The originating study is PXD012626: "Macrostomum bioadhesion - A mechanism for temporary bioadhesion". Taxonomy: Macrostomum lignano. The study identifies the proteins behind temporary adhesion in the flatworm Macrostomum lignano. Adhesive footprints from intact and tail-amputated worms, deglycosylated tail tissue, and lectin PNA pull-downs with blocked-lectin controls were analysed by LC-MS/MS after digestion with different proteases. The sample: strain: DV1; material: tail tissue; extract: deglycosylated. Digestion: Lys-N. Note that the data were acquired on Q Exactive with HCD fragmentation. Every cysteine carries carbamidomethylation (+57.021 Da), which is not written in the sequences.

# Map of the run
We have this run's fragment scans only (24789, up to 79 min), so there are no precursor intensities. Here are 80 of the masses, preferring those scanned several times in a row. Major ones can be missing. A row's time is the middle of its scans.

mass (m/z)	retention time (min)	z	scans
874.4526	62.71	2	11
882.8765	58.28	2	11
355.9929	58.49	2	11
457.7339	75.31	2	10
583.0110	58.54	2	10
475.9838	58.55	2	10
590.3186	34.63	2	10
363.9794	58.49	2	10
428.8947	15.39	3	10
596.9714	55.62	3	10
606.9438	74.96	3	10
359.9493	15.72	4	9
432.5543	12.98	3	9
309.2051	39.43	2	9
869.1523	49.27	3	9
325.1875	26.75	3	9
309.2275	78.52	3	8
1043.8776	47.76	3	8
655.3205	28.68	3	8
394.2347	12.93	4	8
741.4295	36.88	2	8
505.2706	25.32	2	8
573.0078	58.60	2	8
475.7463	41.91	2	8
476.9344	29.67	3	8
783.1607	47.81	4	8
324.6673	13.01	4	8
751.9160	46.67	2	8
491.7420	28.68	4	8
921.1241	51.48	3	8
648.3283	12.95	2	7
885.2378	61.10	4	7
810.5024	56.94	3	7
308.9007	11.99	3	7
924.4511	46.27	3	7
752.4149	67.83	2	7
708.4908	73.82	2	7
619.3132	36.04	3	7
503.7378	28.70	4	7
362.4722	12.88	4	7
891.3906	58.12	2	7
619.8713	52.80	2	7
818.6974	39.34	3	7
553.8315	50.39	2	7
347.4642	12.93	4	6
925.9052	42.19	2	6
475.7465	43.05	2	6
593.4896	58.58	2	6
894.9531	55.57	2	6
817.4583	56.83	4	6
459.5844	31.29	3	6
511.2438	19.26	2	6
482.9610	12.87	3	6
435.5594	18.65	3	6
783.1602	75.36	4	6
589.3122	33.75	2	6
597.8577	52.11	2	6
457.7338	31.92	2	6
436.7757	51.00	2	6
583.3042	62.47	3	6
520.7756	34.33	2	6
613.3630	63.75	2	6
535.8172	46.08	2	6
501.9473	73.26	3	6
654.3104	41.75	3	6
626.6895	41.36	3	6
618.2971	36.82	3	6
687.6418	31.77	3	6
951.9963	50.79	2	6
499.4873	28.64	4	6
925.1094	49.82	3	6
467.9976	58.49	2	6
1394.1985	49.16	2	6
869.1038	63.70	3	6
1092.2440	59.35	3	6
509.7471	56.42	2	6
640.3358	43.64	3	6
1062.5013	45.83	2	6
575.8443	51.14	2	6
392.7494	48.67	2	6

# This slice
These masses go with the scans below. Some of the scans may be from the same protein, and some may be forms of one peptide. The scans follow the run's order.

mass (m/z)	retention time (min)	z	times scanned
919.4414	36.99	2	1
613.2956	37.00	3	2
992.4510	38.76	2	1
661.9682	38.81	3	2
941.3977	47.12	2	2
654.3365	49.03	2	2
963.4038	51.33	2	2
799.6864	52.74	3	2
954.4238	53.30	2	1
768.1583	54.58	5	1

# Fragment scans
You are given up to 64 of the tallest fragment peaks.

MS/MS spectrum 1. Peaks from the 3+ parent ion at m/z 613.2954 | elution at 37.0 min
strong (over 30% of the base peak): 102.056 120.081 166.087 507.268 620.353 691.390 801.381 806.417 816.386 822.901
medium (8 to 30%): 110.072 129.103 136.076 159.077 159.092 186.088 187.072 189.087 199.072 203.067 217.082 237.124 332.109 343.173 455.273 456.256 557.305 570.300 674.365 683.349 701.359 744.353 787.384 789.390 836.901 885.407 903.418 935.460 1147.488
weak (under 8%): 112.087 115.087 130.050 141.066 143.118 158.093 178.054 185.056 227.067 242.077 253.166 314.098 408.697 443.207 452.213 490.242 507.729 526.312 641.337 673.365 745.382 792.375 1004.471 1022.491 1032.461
Likeliest peptide: GERLTGSDSEDALRNAF
P(correct): 0.99
Protein: a variant or close relative of Uncharacterized protein (BOX15_Mlig010589g1, A0A267DI56)
Matched peaks: {"102.056": "immonium E", "112.087": "immonium R-NH3", "120.081": "immonium F", "158.093": "internal NA-CO", "159.077": "a2", "166.087": "y1", "185.056": "internal SD-H2O", "186.088": "internal NA", "187.072": "b2", "189.087": "internal SE-CO", "199.072": "internal SE-H2O", "203.067": "internal SD", "217.082": "internal SE", "237.124": "y2", "314.098": "internal DSE-H2O", "332.109": "internal DSE", "343.173": "b3", "408.697": "b8++", "443.207": "b9-H2O++", "452.213": "b9++", "455.273": "internal ALRN", "456.256": "b4", "490.242": "y4-NH3", "507.268": "y4", "507.729": "b10-H2O++", "557.305": "b5", "620.353": "y5", "673.365": "a7", "674.365": "y6-NH3", "683.349": "b7-H2O", "691.390": "y6", "701.359": "b7", "744.353": "b14++", "789.390": "y7-NH3", "792.375": "b15-H2O++", "801.381": "b15++", "806.417": "y7", "816.386": "b8", "836.901": "b16++", "885.407": "b9-H2O", "903.418": "b9", "935.460": "y8", "1004.471": "a10", "1022.491": "y9", "1032.461": "b10", "1147.488": "b11"}

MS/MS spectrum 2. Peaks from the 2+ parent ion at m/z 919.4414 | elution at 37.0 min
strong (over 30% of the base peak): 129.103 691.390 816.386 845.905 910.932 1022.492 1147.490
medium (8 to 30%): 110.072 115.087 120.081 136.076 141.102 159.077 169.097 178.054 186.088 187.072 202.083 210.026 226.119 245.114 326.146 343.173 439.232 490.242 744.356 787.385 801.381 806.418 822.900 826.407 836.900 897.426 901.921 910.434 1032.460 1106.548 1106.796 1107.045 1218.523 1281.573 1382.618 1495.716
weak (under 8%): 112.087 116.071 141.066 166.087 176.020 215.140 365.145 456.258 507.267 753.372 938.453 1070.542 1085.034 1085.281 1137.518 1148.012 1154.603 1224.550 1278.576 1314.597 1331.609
The same neutral mass as scan 1, in a different charge state and at about the same time. Recurring here: scan 1's b14++, b15++, b16++, y1, y4, y6, y7 and y9.
Likeliest peptide: GERLTGSDSEDALRNAF
P(correct): 0.99
Protein: a variant or close relative of Uncharacterized protein (BOX15_Mlig010589g1, A0A267DI56)
Matched peaks: {"112.087": "immonium R-NH3", "120.081": "immonium F", "159.077": "a2", "166.087": "y1", "186.088": "internal NA", "187.072": "b2", "215.140": "internal LT", "326.146": "b3-NH3", "343.173": "b3", "439.232": "b4-NH3", "456.258": "b4", "490.242": "y4-NH3", "507.267": "y4", "691.390": "y6", "744.356": "b14++", "801.381": "b15++", "806.418": "y7", "816.386": "b8", "826.407": "y15++", "836.900": "b16++", "910.434": "parent-H2O++", "910.932": "parent-NH3++", "1022.492": "y9", "1032.460": "b10", "1137.518": "y10", "1147.490": "b11", "1218.523": "b12", "1224.550": "y11", "1281.573": "y12", "1331.609": "b13", "1382.618": "y13", "1495.716": "y14"}

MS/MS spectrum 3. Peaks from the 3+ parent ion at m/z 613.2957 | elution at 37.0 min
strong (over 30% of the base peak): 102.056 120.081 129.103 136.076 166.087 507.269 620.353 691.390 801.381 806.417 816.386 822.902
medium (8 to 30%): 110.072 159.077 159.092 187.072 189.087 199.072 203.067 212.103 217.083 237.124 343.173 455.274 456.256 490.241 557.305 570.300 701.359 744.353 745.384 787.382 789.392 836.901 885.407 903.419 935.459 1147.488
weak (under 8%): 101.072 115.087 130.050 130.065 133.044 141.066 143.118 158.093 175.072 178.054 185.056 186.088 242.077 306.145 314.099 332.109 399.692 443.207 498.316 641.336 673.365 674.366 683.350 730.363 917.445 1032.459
The same precursor as scan 1 and at about the same time. Shared peaks include scan 1's b16++, y1, y2, y4, y5, y6, y7 and y8.
Likeliest peptide: GERLTGSDSEDALRNAF
P(correct): 0.99
Protein: a variant or close relative of Uncharacterized protein (BOX15_Mlig010589g1, A0A267DI56)
Matched peaks: {"102.056": "immonium E", "120.081": "immonium F", "158.093": "internal NA-CO", "159.077": "a2", "166.087": "y1", "175.072": "internal SD-CO", "185.056": "internal SD-H2O", "186.088": "internal NA", "187.072": "b2", "189.087": "internal SE-CO", "199.072": "internal SE-H2O", "203.067": "internal SD", "217.083": "internal SE", "237.124": "y2", "314.099": "internal DSE-H2O", "332.109": "internal DSE", "343.173": "b3", "399.692": "b8-H2O++", "443.207": "b9-H2O++", "455.274": "internal ALRN", "456.256": "b4", "490.241": "y4-NH3", "507.269": "y4", "557.305": "b5", "620.353": "y5", "673.365": "a7", "674.366": "y6-NH3", "683.350": "b7-H2O", "691.390": "y6", "701.359": "b7", "744.353": "b14++", "789.392": "y7-NH3", "801.381": "b15++", "806.417": "y7", "816.386": "b8", "836.901": "b16++", "885.407": "b9-H2O", "903.419": "b9", "917.445": "y8-H2O", "935.459": "y8", "1032.459": "b10", "1147.488": "b11"}

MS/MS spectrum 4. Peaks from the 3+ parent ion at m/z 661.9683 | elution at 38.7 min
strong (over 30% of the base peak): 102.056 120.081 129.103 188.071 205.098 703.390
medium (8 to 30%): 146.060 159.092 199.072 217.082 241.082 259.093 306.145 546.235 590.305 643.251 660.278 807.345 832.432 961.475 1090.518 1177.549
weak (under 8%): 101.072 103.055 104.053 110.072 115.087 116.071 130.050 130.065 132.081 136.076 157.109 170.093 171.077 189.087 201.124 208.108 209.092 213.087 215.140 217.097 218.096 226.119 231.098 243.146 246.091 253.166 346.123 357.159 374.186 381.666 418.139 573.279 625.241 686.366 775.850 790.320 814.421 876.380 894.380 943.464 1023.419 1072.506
Likeliest peptide: KNMGDNFSEEEIRQTW
P(correct): 0.99
Protein: a variant or close relative of Uncharacterized protein (BOX15_Mlig010589g1, A0A267DI56)
Matched peaks: {"101.072": "immonium Q", "102.056": "immonium E", "104.053": "immonium M", "120.081": "immonium F", "159.092": "immonium W", "189.087": "internal SE-CO", "199.072": "internal SE-H2O", "205.098": "y1", "217.082": "internal SE", "218.096": "internal NM-CO", "226.119": "b2-NH3", "231.098": "internal EE-CO", "241.082": "internal EE-H2O", "243.146": "b2", "246.091": "internal NM", "259.093": "internal EE", "306.145": "y2", "346.123": "internal SEE", "357.159": "b3-NH3", "374.186": "b3", "418.139": "internal NMGD", "546.235": "b5", "573.279": "y4-NH3", "590.305": "y4", "643.251": "b6-NH3", "660.278": "b6", "686.366": "y5-NH3", "703.390": "y5", "775.850": "b13++", "790.320": "b7-NH3", "807.345": "b7", "814.421": "y6-H2O", "832.432": "y6", "894.380": "b8", "943.464": "y7-H2O", "961.475": "y7", "1023.419": "b9", "1072.506": "y8-H2O", "1090.518": "y8", "1177.549": "y9"}

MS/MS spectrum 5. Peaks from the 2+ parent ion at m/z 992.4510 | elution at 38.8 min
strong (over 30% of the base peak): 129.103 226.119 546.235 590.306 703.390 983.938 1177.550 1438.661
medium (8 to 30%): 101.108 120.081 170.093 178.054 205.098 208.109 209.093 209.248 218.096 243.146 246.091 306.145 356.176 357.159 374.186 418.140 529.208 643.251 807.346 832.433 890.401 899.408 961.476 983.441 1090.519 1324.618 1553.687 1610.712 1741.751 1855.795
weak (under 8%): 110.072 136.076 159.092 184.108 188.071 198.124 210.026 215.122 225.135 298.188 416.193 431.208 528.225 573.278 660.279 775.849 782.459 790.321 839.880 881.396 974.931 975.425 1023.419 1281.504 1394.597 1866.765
Same neutral mass as scan 4, at another charge and at about the same time. The peaks in common include scan 4's y1, y2, y4, y5, y6, y7, y8 and y9.
Likeliest peptide: KNMGDNFSEEEIRQTW
P(correct): 0.99
Protein: a variant or close relative of Uncharacterized protein (BOX15_Mlig010589g1, A0A267DI56)
Matched peaks: {"101.108": "a1", "120.081": "immonium F", "159.092": "immonium W", "205.098": "y1", "218.096": "internal NM-CO", "225.135": "b2-H2O", "226.119": "b2-NH3", "243.146": "b2", "246.091": "internal NM", "306.145": "y2", "356.176": "b3-H2O", "357.159": "b3-NH3", "374.186": "b3", "416.193": "y3-H2O", "418.140": "internal NMGD", "431.208": "b4", "528.225": "b5-H2O", "529.208": "b5-NH3", "546.235": "b5", "573.278": "y4-NH3", "590.306": "y4", "643.251": "b6-NH3", "660.279": "b6", "703.390": "y5", "775.849": "b13++", "790.321": "b7-NH3", "807.346": "b7", "832.433": "y6", "839.880": "b14++", "881.396": "b15-H2O++", "890.401": "b15++", "961.476": "y7", "983.441": "parent-H2O++", "983.938": "parent-NH3++", "1023.419": "b9", "1090.519": "y8", "1177.550": "y9", "1281.504": "b11", "1324.618": "y10", "1394.597": "b12", "1438.661": "y11", "1553.687": "y12", "1610.712": "y13", "1741.751": "y14", "1855.795": "y15"}

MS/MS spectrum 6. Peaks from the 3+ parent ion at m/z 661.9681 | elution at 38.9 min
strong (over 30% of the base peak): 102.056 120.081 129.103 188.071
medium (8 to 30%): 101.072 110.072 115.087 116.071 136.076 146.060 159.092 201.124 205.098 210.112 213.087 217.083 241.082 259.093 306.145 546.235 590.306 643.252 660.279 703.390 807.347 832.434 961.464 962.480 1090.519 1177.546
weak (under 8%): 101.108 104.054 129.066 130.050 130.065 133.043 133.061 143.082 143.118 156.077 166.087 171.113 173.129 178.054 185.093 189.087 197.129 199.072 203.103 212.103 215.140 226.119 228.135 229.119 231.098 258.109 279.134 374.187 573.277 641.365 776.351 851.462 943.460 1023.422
The same precursor as scan 4 and at about the same time. Shared peaks include scan 4's b9, y1, y2, y4, y5, y6, y8 and y9.
Likeliest peptide: KNMGDNFSEEEIRQTW
P(correct): 0.99
Protein: a variant or close relative of Uncharacterized protein (BOX15_Mlig010589g1, A0A267DI56)
Matched peaks: {"101.072": "immonium Q", "101.108": "a1", "102.056": "immonium E", "104.054": "immonium M", "120.081": "immonium F", "159.092": "immonium W", "189.087": "internal SE-CO", "199.072": "internal SE-H2O", "205.098": "y1", "217.083": "internal SE", "226.119": "b2-NH3", "231.098": "internal EE-CO", "241.082": "internal EE-H2O", "259.093": "internal EE", "306.145": "y2", "374.187": "b3", "546.235": "b5", "573.277": "y4-NH3", "590.306": "y4", "643.252": "b6-NH3", "660.279": "b6", "703.390": "y5", "807.347": "b7", "832.434": "y6", "943.460": "y7-H2O", "1023.422": "b9", "1090.519": "y8", "1177.546": "y9"}

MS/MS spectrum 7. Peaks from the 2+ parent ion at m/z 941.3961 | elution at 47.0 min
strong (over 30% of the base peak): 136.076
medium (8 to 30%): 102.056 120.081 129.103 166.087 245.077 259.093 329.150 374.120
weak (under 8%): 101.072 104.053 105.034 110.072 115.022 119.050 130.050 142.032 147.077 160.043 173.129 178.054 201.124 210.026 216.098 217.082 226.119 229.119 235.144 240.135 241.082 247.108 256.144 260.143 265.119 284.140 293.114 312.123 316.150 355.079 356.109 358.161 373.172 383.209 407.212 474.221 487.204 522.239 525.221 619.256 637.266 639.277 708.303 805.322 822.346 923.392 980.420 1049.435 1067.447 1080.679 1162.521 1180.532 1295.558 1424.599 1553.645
Likeliest peptide: KMFDDANTGSLDEEYF
P(correct): 0.99
Protein: a variant or close relative of Uncharacterized protein (BOX15_Mlig010589g1, A0A267DI56)
Matched peaks: {"102.056": "immonium E", "104.053": "immonium M", "120.081": "immonium F", "136.076": "immonium Y", "166.087": "y1", "173.129": "internal SL-CO", "201.124": "internal SL", "216.098": "internal NT", "217.082": "internal DE-CO", "229.119": "internal LD", "241.082": "internal EE-H2O", "245.077": "internal DE", "259.093": "internal EE", "260.143": "b2", "265.119": "internal EY-CO", "293.114": "internal EY", "316.150": "internal SLD", "329.150": "y2", "356.109": "internal DEE-H2O", "358.161": "internal LDE", "373.172": "internal GSLD", "374.120": "internal DEE", "407.212": "b3", "487.204": "internal LDEE", "522.239": "b4", "525.221": "b10-H2O++", "619.256": "b5-H2O", "637.266": "b5", "639.277": "b12-H2O++", "708.303": "b6", "805.322": "b7-NH3", "822.346": "b7", "923.392": "b8", "980.420": "b9", "1049.435": "b10-H2O", "1067.447": "b10", "1162.521": "b11-H2O", "1180.532": "b11", "1295.558": "b12", "1424.599": "b13", "1553.645": "b14"}

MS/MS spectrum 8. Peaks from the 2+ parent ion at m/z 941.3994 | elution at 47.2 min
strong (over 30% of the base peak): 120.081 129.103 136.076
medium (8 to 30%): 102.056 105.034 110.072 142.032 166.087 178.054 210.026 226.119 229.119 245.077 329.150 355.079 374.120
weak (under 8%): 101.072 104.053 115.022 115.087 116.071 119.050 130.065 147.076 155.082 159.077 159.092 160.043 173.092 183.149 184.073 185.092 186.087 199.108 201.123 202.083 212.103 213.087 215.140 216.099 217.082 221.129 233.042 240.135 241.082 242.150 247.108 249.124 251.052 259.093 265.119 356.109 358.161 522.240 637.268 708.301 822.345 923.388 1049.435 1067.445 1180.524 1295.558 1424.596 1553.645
The same precursor as scan 7 and at about the same time. Shared peaks include that scan's b8, b10, b11, b12, b13, b14, y1 and y2.
Likeliest peptide: KMFDDANTGSLDEEYF
P(correct): 0.99
Protein: a variant or close relative of Uncharacterized protein (BOX15_Mlig010589g1, A0A267DI56)
Matched peaks: {"102.056": "immonium E", "104.053": "immonium M", "120.081": "immonium F", "136.076": "immonium Y", "159.077": "internal TG", "166.087": "y1", "186.087": "internal AN", "201.123": "internal SL", "216.099": "internal NT", "217.082": "internal DE-CO", "229.119": "internal LD", "241.082": "internal EE-H2O", "245.077": "internal DE", "259.093": "internal EE", "329.150": "y2", "356.109": "internal DEE-H2O", "358.161": "internal LDE", "374.120": "internal DEE", "522.240": "b4", "637.268": "b5", "708.301": "b6", "822.345": "b7", "923.388": "b8", "1049.435": "b10-H2O", "1067.445": "b10", "1180.524": "b11", "1295.558": "b12", "1424.596": "b13", "1553.645": "b14"}

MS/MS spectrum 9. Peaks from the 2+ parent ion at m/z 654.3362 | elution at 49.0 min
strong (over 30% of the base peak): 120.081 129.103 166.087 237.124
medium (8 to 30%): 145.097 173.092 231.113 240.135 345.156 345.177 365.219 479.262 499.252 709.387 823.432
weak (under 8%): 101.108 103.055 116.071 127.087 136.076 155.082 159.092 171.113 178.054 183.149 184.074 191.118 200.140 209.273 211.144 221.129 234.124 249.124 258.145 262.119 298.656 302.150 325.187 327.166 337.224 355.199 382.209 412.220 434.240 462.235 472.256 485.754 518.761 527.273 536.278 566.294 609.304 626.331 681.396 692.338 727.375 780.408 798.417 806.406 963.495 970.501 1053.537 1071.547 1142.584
Likeliest peptide: KESPGPLNFTAF
P(correct): 0.99
Protein: a variant or close relative of Uncharacterized protein (BOX15_Mlig010589g1, A0A267DI56)
Matched peaks: {"101.108": "a1", "120.081": "immonium F", "127.087": "internal PG-CO", "145.097": "internal TA-CO", "155.082": "internal PG", "166.087": "y1", "173.092": "internal TA", "183.149": "internal PL-CO", "211.144": "internal PL", "221.129": "internal FT-CO", "231.113": "internal FT-H2O", "234.124": "internal NF-CO", "237.124": "y2", "240.135": "b2-H2O", "249.124": "internal FT", "258.145": "b2", "262.119": "internal NF", "298.656": "b6++", "325.187": "internal PLN", "327.166": "b3-H2O", "345.177": "b3", "355.199": "b7++", "365.219": "internal PGPL", "382.209": "internal GPLN", "412.220": "b8++", "472.256": "internal PLNF", "479.262": "internal PGPLN", "485.754": "b9++", "499.252": "b5", "527.273": "b10-H2O++", "536.278": "b10++", "626.331": "internal PGPLNF", "681.396": "a7", "709.387": "b7", "806.406": "b8-NH3", "823.432": "b8", "963.495": "y9", "970.501": "b9", "1053.537": "b10-H2O", "1071.547": "b10", "1142.584": "b11"}

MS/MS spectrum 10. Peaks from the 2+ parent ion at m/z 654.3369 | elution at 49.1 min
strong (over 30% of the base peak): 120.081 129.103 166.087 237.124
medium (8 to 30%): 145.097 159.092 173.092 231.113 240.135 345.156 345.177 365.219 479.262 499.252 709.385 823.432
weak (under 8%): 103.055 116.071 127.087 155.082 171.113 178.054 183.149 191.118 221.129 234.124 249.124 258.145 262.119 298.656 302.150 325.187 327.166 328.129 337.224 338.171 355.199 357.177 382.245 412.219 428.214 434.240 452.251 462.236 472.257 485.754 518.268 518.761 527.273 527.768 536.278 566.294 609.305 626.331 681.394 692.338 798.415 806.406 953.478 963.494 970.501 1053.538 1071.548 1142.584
Same precursor as scan 9 and at about the same time. Shared peaks include scan 9's b9, b9++, b10, b10++, b11, y1, y2 and y9.
Likeliest peptide: KESPGPLNFTAF
P(correct): 0.99
Protein: a variant or close relative of Uncharacterized protein (BOX15_Mlig010589g1, A0A267DI56)
Matched peaks: {"120.081": "immonium F", "127.087": "internal PG-CO", "145.097": "internal TA-CO", "155.082": "internal PG", "166.087": "y1", "173.092": "internal TA", "221.129": "internal FT-CO", "231.113": "internal FT-H2O", "234.124": "internal NF-CO", "237.124": "y2", "240.135": "b2-H2O", "249.124": "internal FT", "258.145": "b2", "262.119": "internal NF", "298.656": "b6++", "325.187": "internal PLN", "327.166": "b3-H2O", "338.171": "y3", "345.177": "b3", "355.199": "b7++", "365.219": "internal PGPL", "412.219": "b8++", "472.257": "internal PLNF", "479.262": "internal PGPLN", "485.754": "b9++", "499.252": "b5", "527.273": "b10-H2O++", "527.768": "b10-NH3++", "536.278": "b10++", "626.331": "internal PGPLNF", "681.394": "a7", "709.385": "b7", "806.406": "b8-NH3", "823.432": "b8", "953.478": "b9-NH3", "963.494": "y9", "970.501": "b9", "1053.538": "b10-H2O", "1071.548": "b10", "1142.584": "b11"}

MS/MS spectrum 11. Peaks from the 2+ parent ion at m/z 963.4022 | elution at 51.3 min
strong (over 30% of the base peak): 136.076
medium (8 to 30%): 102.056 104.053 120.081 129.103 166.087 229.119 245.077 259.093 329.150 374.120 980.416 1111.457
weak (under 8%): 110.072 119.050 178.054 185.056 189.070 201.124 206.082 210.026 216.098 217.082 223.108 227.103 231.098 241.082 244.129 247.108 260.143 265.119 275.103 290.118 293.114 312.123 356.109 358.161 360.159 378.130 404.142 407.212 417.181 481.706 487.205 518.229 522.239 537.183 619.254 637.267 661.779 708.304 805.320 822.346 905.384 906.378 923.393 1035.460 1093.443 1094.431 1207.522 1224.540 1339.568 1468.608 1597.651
Likeliest peptide: KMFDDANTGMLDEEYF
P(correct): 0.99
Protein: a variant or close relative of Uncharacterized protein (BOX15_Mlig010589g1, A0A267DI56)
Matched peaks: {"102.056": "immonium E", "104.053": "immonium M", "120.081": "immonium F", "136.076": "immonium Y", "166.087": "y1", "189.070": "internal GM", "201.124": "internal LD-CO", "216.098": "internal NT", "217.082": "internal DE-CO", "229.119": "internal LD", "231.098": "internal EE-CO", "241.082": "internal EE-H2O", "245.077": "internal DE", "259.093": "internal EE", "260.143": "b2", "265.119": "internal EY-CO", "275.103": "internal EY-H2O", "290.118": "internal TGM", "293.114": "internal EY", "329.150": "y2", "356.109": "internal DEE-H2O", "358.161": "internal LDE", "360.159": "internal MLD", "374.120": "internal DEE", "378.130": "internal FDD", "407.212": "b3", "417.181": "internal GMLD", "481.706": "b9-H2O++", "487.205": "internal LDEE", "522.239": "b4", "537.183": "internal DEEY", "619.254": "b5-H2O", "637.267": "b5", "661.779": "b12-NH3++", "708.304": "b6", "805.320": "b7-NH3", "822.346": "b7", "905.384": "b8-H2O", "923.393": "b8", "980.416": "b9", "1093.443": "b10-H2O", "1094.431": "b10-NH3", "1111.457": "b10", "1207.522": "b11-NH3", "1224.540": "b11", "1339.568": "b12", "1468.608": "b13", "1597.651": "b14"}

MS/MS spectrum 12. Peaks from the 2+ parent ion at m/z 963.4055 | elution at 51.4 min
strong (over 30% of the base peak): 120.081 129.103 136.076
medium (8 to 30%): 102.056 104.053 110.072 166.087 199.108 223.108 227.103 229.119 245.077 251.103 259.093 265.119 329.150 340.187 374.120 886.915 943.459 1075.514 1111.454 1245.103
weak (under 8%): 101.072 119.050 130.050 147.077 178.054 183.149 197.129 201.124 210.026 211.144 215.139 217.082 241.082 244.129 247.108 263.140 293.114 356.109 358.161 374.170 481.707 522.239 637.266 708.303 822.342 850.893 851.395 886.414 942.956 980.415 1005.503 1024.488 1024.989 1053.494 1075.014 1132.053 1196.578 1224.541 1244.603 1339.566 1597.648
Same precursor as scan 11 and at about the same time. Shared peaks include that scan's b7, b9, b10, b11, b12, b14, y1 and y2.
Likeliest peptide: KMFDDANTGMLDEEYF
P(correct): 0.99
Protein: a variant or close relative of Uncharacterized protein (BOX15_Mlig010589g1, A0A267DI56)
Matched peaks: {"102.056": "immonium E", "104.053": "immonium M", "120.081": "immonium F", "136.076": "immonium Y", "166.087": "y1", "329.150": "y2", "356.109": "internal DEE-H2O", "358.161": "internal LDE", "374.120": "internal DEE", "481.707": "b9-H2O++", "522.239": "b4", "637.266": "b5", "708.303": "b6", "822.342": "b7", "980.415": "b9", "1111.454": "b10", "1224.541": "b11", "1339.566": "b12", "1597.648": "b14"}

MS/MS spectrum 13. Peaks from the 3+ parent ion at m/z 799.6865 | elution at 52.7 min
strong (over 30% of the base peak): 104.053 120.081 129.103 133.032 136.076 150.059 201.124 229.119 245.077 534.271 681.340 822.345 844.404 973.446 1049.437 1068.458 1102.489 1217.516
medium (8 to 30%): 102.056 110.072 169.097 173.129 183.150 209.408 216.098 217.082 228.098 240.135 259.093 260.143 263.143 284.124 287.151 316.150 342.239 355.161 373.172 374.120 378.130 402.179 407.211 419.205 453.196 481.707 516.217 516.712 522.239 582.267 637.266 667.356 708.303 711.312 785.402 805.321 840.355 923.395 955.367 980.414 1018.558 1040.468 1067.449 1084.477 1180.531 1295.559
Against scan 8, the neutral mass is about 515.25 Da heavier. The peaks in common include scan 8's b4, b5, b6, b7, b8, b10, b11 and b12. Moved by the same mass: scan 8's y1 to 681.340 (y5 here), y2 to 844.404 (y6 here).
Likeliest peptide: KMFDDANTGSLDEEYFRDLM
P(correct): 0.99
Protein: a variant or close relative of Uncharacterized protein (BOX15_Mlig010589g1, A0A267DI56)
Matched peaks: {"102.056": "immonium E", "104.053": "immonium M", "120.081": "immonium F", "136.076": "immonium Y", "150.059": "y1", "173.129": "internal SL-CO", "201.124": "internal SL", "216.098": "internal NT", "217.082": "internal DE-CO", "229.119": "internal LD", "245.077": "internal DE", "259.093": "internal EE", "260.143": "b2", "263.143": "y2", "316.150": "internal SLD", "373.172": "internal GSLD", "374.120": "internal DEE", "378.130": "internal FDD", "407.211": "b3", "419.205": "internal FRD", "453.196": "b8-H2O++", "481.707": "b9-H2O++", "522.239": "b4", "534.271": "y4", "582.267": "internal YFRD", "637.266": "b5", "681.340": "y5", "708.303": "b6", "805.321": "b7-NH3", "822.345": "b7", "844.404": "y6", "923.395": "b8", "973.446": "y7", "980.414": "b9", "1049.437": "b10-H2O", "1067.449": "b10", "1084.477": "y8-H2O", "1102.489": "y8", "1180.531": "b11", "1217.516": "y9", "1295.559": "b12"}

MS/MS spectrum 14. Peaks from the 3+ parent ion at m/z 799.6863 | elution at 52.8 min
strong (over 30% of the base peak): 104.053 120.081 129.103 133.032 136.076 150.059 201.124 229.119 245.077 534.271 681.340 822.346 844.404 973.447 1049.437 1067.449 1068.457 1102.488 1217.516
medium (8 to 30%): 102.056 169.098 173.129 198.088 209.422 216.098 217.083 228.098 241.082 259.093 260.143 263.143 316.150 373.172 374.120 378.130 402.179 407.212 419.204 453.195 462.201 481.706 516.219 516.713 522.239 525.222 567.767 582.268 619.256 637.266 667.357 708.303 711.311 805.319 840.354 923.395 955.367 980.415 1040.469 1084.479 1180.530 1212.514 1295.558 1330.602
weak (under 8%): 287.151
Same precursor as scan 13 and at about the same time. Shared peaks include that scan's y1, y2, y4, y5, y6, y7, y8 and y9.
Likeliest peptide: KMFDDANTGSLDEEYFRDLM
P(correct): 0.99
Protein: a variant or close relative of Uncharacterized protein (BOX15_Mlig010589g1, A0A267DI56)
Matched peaks: {"102.056": "immonium E", "104.053": "immonium M", "120.081": "immonium F", "136.076": "immonium Y", "150.059": "y1", "173.129": "internal SL-CO", "198.088": "internal NT-H2O", "201.124": "internal SL", "216.098": "internal NT", "217.083": "internal DE-CO", "229.119": "internal LD", "241.082": "internal EE-H2O", "245.077": "internal DE", "259.093": "internal EE", "260.143": "b2", "263.143": "y2", "316.150": "internal SLD", "373.172": "internal GSLD", "374.120": "internal DEE", "378.130": "internal FDD", "407.212": "b3", "419.204": "internal FRD", "453.195": "b8-H2O++", "462.201": "b8++", "481.706": "b9-H2O++", "522.239": "b4", "525.222": "b10-H2O++", "534.271": "y4", "582.268": "internal YFRD", "619.256": "b5-H2O", "637.266": "b5", "681.340": "y5", "708.303": "b6", "805.319": "b7-NH3", "822.346": "b7", "844.404": "y6", "923.395": "b8", "973.447": "y7", "980.415": "b9", "1049.437": "b10-H2O", "1067.449": "b10", "1084.479": "y8-H2O", "1102.488": "y8", "1180.530": "b11", "1217.516": "y9", "1295.558": "b12", "1330.602": "y10"}

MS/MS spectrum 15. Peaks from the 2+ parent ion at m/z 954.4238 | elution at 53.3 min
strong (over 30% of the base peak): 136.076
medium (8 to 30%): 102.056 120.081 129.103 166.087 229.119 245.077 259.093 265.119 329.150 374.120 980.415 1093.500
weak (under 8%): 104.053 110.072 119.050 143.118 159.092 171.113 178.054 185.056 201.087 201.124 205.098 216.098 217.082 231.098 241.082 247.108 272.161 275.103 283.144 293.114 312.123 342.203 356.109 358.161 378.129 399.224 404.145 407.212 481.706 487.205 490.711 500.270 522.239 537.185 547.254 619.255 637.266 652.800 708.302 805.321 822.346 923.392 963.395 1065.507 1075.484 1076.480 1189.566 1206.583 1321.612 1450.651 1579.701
Likeliest peptide: KMFDDANTGLLDEEYF
P(correct): 0.99
Protein: a variant or close relative of Uncharacterized protein (BOX15_Mlig010589g1, A0A267DI56)
Matched peaks: {"102.056": "immonium E", "104.053": "immonium M", "120.081": "immonium F", "136.076": "immonium Y", "143.118": "internal GL-CO", "166.087": "y1", "171.113": "internal GL", "201.124": "internal LD-CO", "216.098": "internal NT", "217.082": "internal DE-CO", "229.119": "internal LD", "231.098": "internal EE-CO", "241.082": "internal EE-H2O", "245.077": "internal DE", "259.093": "internal EE", "265.119": "internal EY-CO", "272.161": "internal TGL", "275.103": "internal EY-H2O", "293.114": "internal EY", "329.150": "y2", "342.203": "internal LLD", "356.109": "internal DEE-H2O", "358.161": "internal LDE", "374.120": "internal DEE", "378.129": "internal FDD", "399.224": "internal GLLD", "407.212": "b3", "481.706": "b9-H2O++", "487.205": "internal LDEE", "490.711": "b9++", "522.239": "b4", "537.185": "internal DEEY", "547.254": "b10++", "619.255": "b5-H2O", "637.266": "b5", "652.800": "b12-NH3++", "708.302": "b6", "805.321": "b7-NH3", "822.346": "b7", "923.392": "b8", "963.395": "b9-NH3", "980.415": "b9", "1065.507": "a10", "1075.484": "b10-H2O", "1076.480": "b10-NH3", "1093.500": "b10", "1189.566": "b11-NH3", "1206.583": "b11", "1321.612": "b12", "1450.651": "b13", "1579.701": "b14"}

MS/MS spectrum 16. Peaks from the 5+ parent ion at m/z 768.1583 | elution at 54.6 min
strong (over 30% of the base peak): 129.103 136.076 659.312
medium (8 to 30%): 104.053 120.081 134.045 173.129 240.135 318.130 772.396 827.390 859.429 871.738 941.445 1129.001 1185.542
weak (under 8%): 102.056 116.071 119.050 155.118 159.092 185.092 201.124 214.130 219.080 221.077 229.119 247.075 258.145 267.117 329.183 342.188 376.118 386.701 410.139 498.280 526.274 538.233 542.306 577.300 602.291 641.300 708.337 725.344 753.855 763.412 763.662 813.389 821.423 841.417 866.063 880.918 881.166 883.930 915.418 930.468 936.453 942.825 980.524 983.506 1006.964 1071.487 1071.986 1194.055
Likeliest peptide: KEAFTMIDQNRDGFIDMEDLKDMYASLGRQPSD
P(correct): 0.99
Protein: a variant or close relative of Uncharacterized protein (BOX15_Mlig010589g1, A0A267DI56)
Matched peaks: {"102.056": "immonium E", "104.053": "immonium M", "120.081": "immonium F", "134.045": "y1", "136.076": "immonium Y", "173.129": "internal SL-CO", "185.092": "internal PS", "201.124": "internal SL", "214.130": "internal GR", "219.080": "internal DM-CO", "221.077": "y2", "229.119": "internal ID", "240.135": "b2-H2O", "247.075": "internal DM", "258.145": "b2", "318.130": "y3", "329.183": "b3", "342.188": "internal GRQ", "376.118": "internal DME", "386.701": "y7++", "410.139": "internal DMY", "538.233": "internal KDMY", "577.300": "b5", "602.291": "y5", "641.300": "y6-H2O", "659.312": "y6", "708.337": "b6", "725.344": "b12++", "753.855": "b13++", "772.396": "y7", "821.423": "b7", "827.390": "b14++", "841.417": "y8-H2O", "859.429": "y8", "871.738": "b22+++", "883.930": "b15++", "915.418": "b23+++", "930.468": "y9", "936.453": "b8", "941.445": "b16++", "1006.964": "b17++", "1071.487": "b18++", "1071.986": "b18++ iso1", "1129.001": "b19++", "1185.542": "b20++"}

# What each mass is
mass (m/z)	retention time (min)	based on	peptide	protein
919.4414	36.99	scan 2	GERLTGSDSEDALRNAF	a variant or close relative of Uncharacterized protein (A0A267DI56)
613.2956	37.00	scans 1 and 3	GERLTGSDSEDALRNAF	a variant or close relative of Uncharacterized protein (A0A267DI56)
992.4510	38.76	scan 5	KNMGDNFSEEEIRQTW	a variant or close relative of Uncharacterized protein (A0A267DI56)
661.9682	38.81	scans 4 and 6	KNMGDNFSEEEIRQTW	a variant or close relative of Uncharacterized protein (A0A267DI56)
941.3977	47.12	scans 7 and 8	KMFDDANTGSLDEEYF	a variant or close relative of Uncharacterized protein (A0A267DI56)
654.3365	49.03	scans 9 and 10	KESPGPLNFTAF	a variant or close relative of Uncharacterized protein (A0A267DI56)
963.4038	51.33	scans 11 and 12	KMFDDANTGMLDEEYF	a variant or close relative of Uncharacterized protein (A0A267DI56)
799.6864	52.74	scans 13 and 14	KMFDDANTGSLDEEYFRDLM	a variant or close relative of Uncharacterized protein (A0A267DI56)
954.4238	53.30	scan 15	KMFDDANTGLLDEEYF	a variant or close relative of Uncharacterized protein (A0A267DI56)
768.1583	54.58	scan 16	KEAFTMIDQNRDGFIDMEDLKDMYASLGRQPSD	a variant or close relative of Uncharacterized protein (A0A267DI56)

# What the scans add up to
- Scans 1, 2, 3, 4, 5, 6, 7, 8, 9, 10, 11, 12, 13, 14, 15 and 16: 8 peptides of Uncharacterized protein (BOX15_Mlig010589g1, A0A267DI56) or of its close relatives.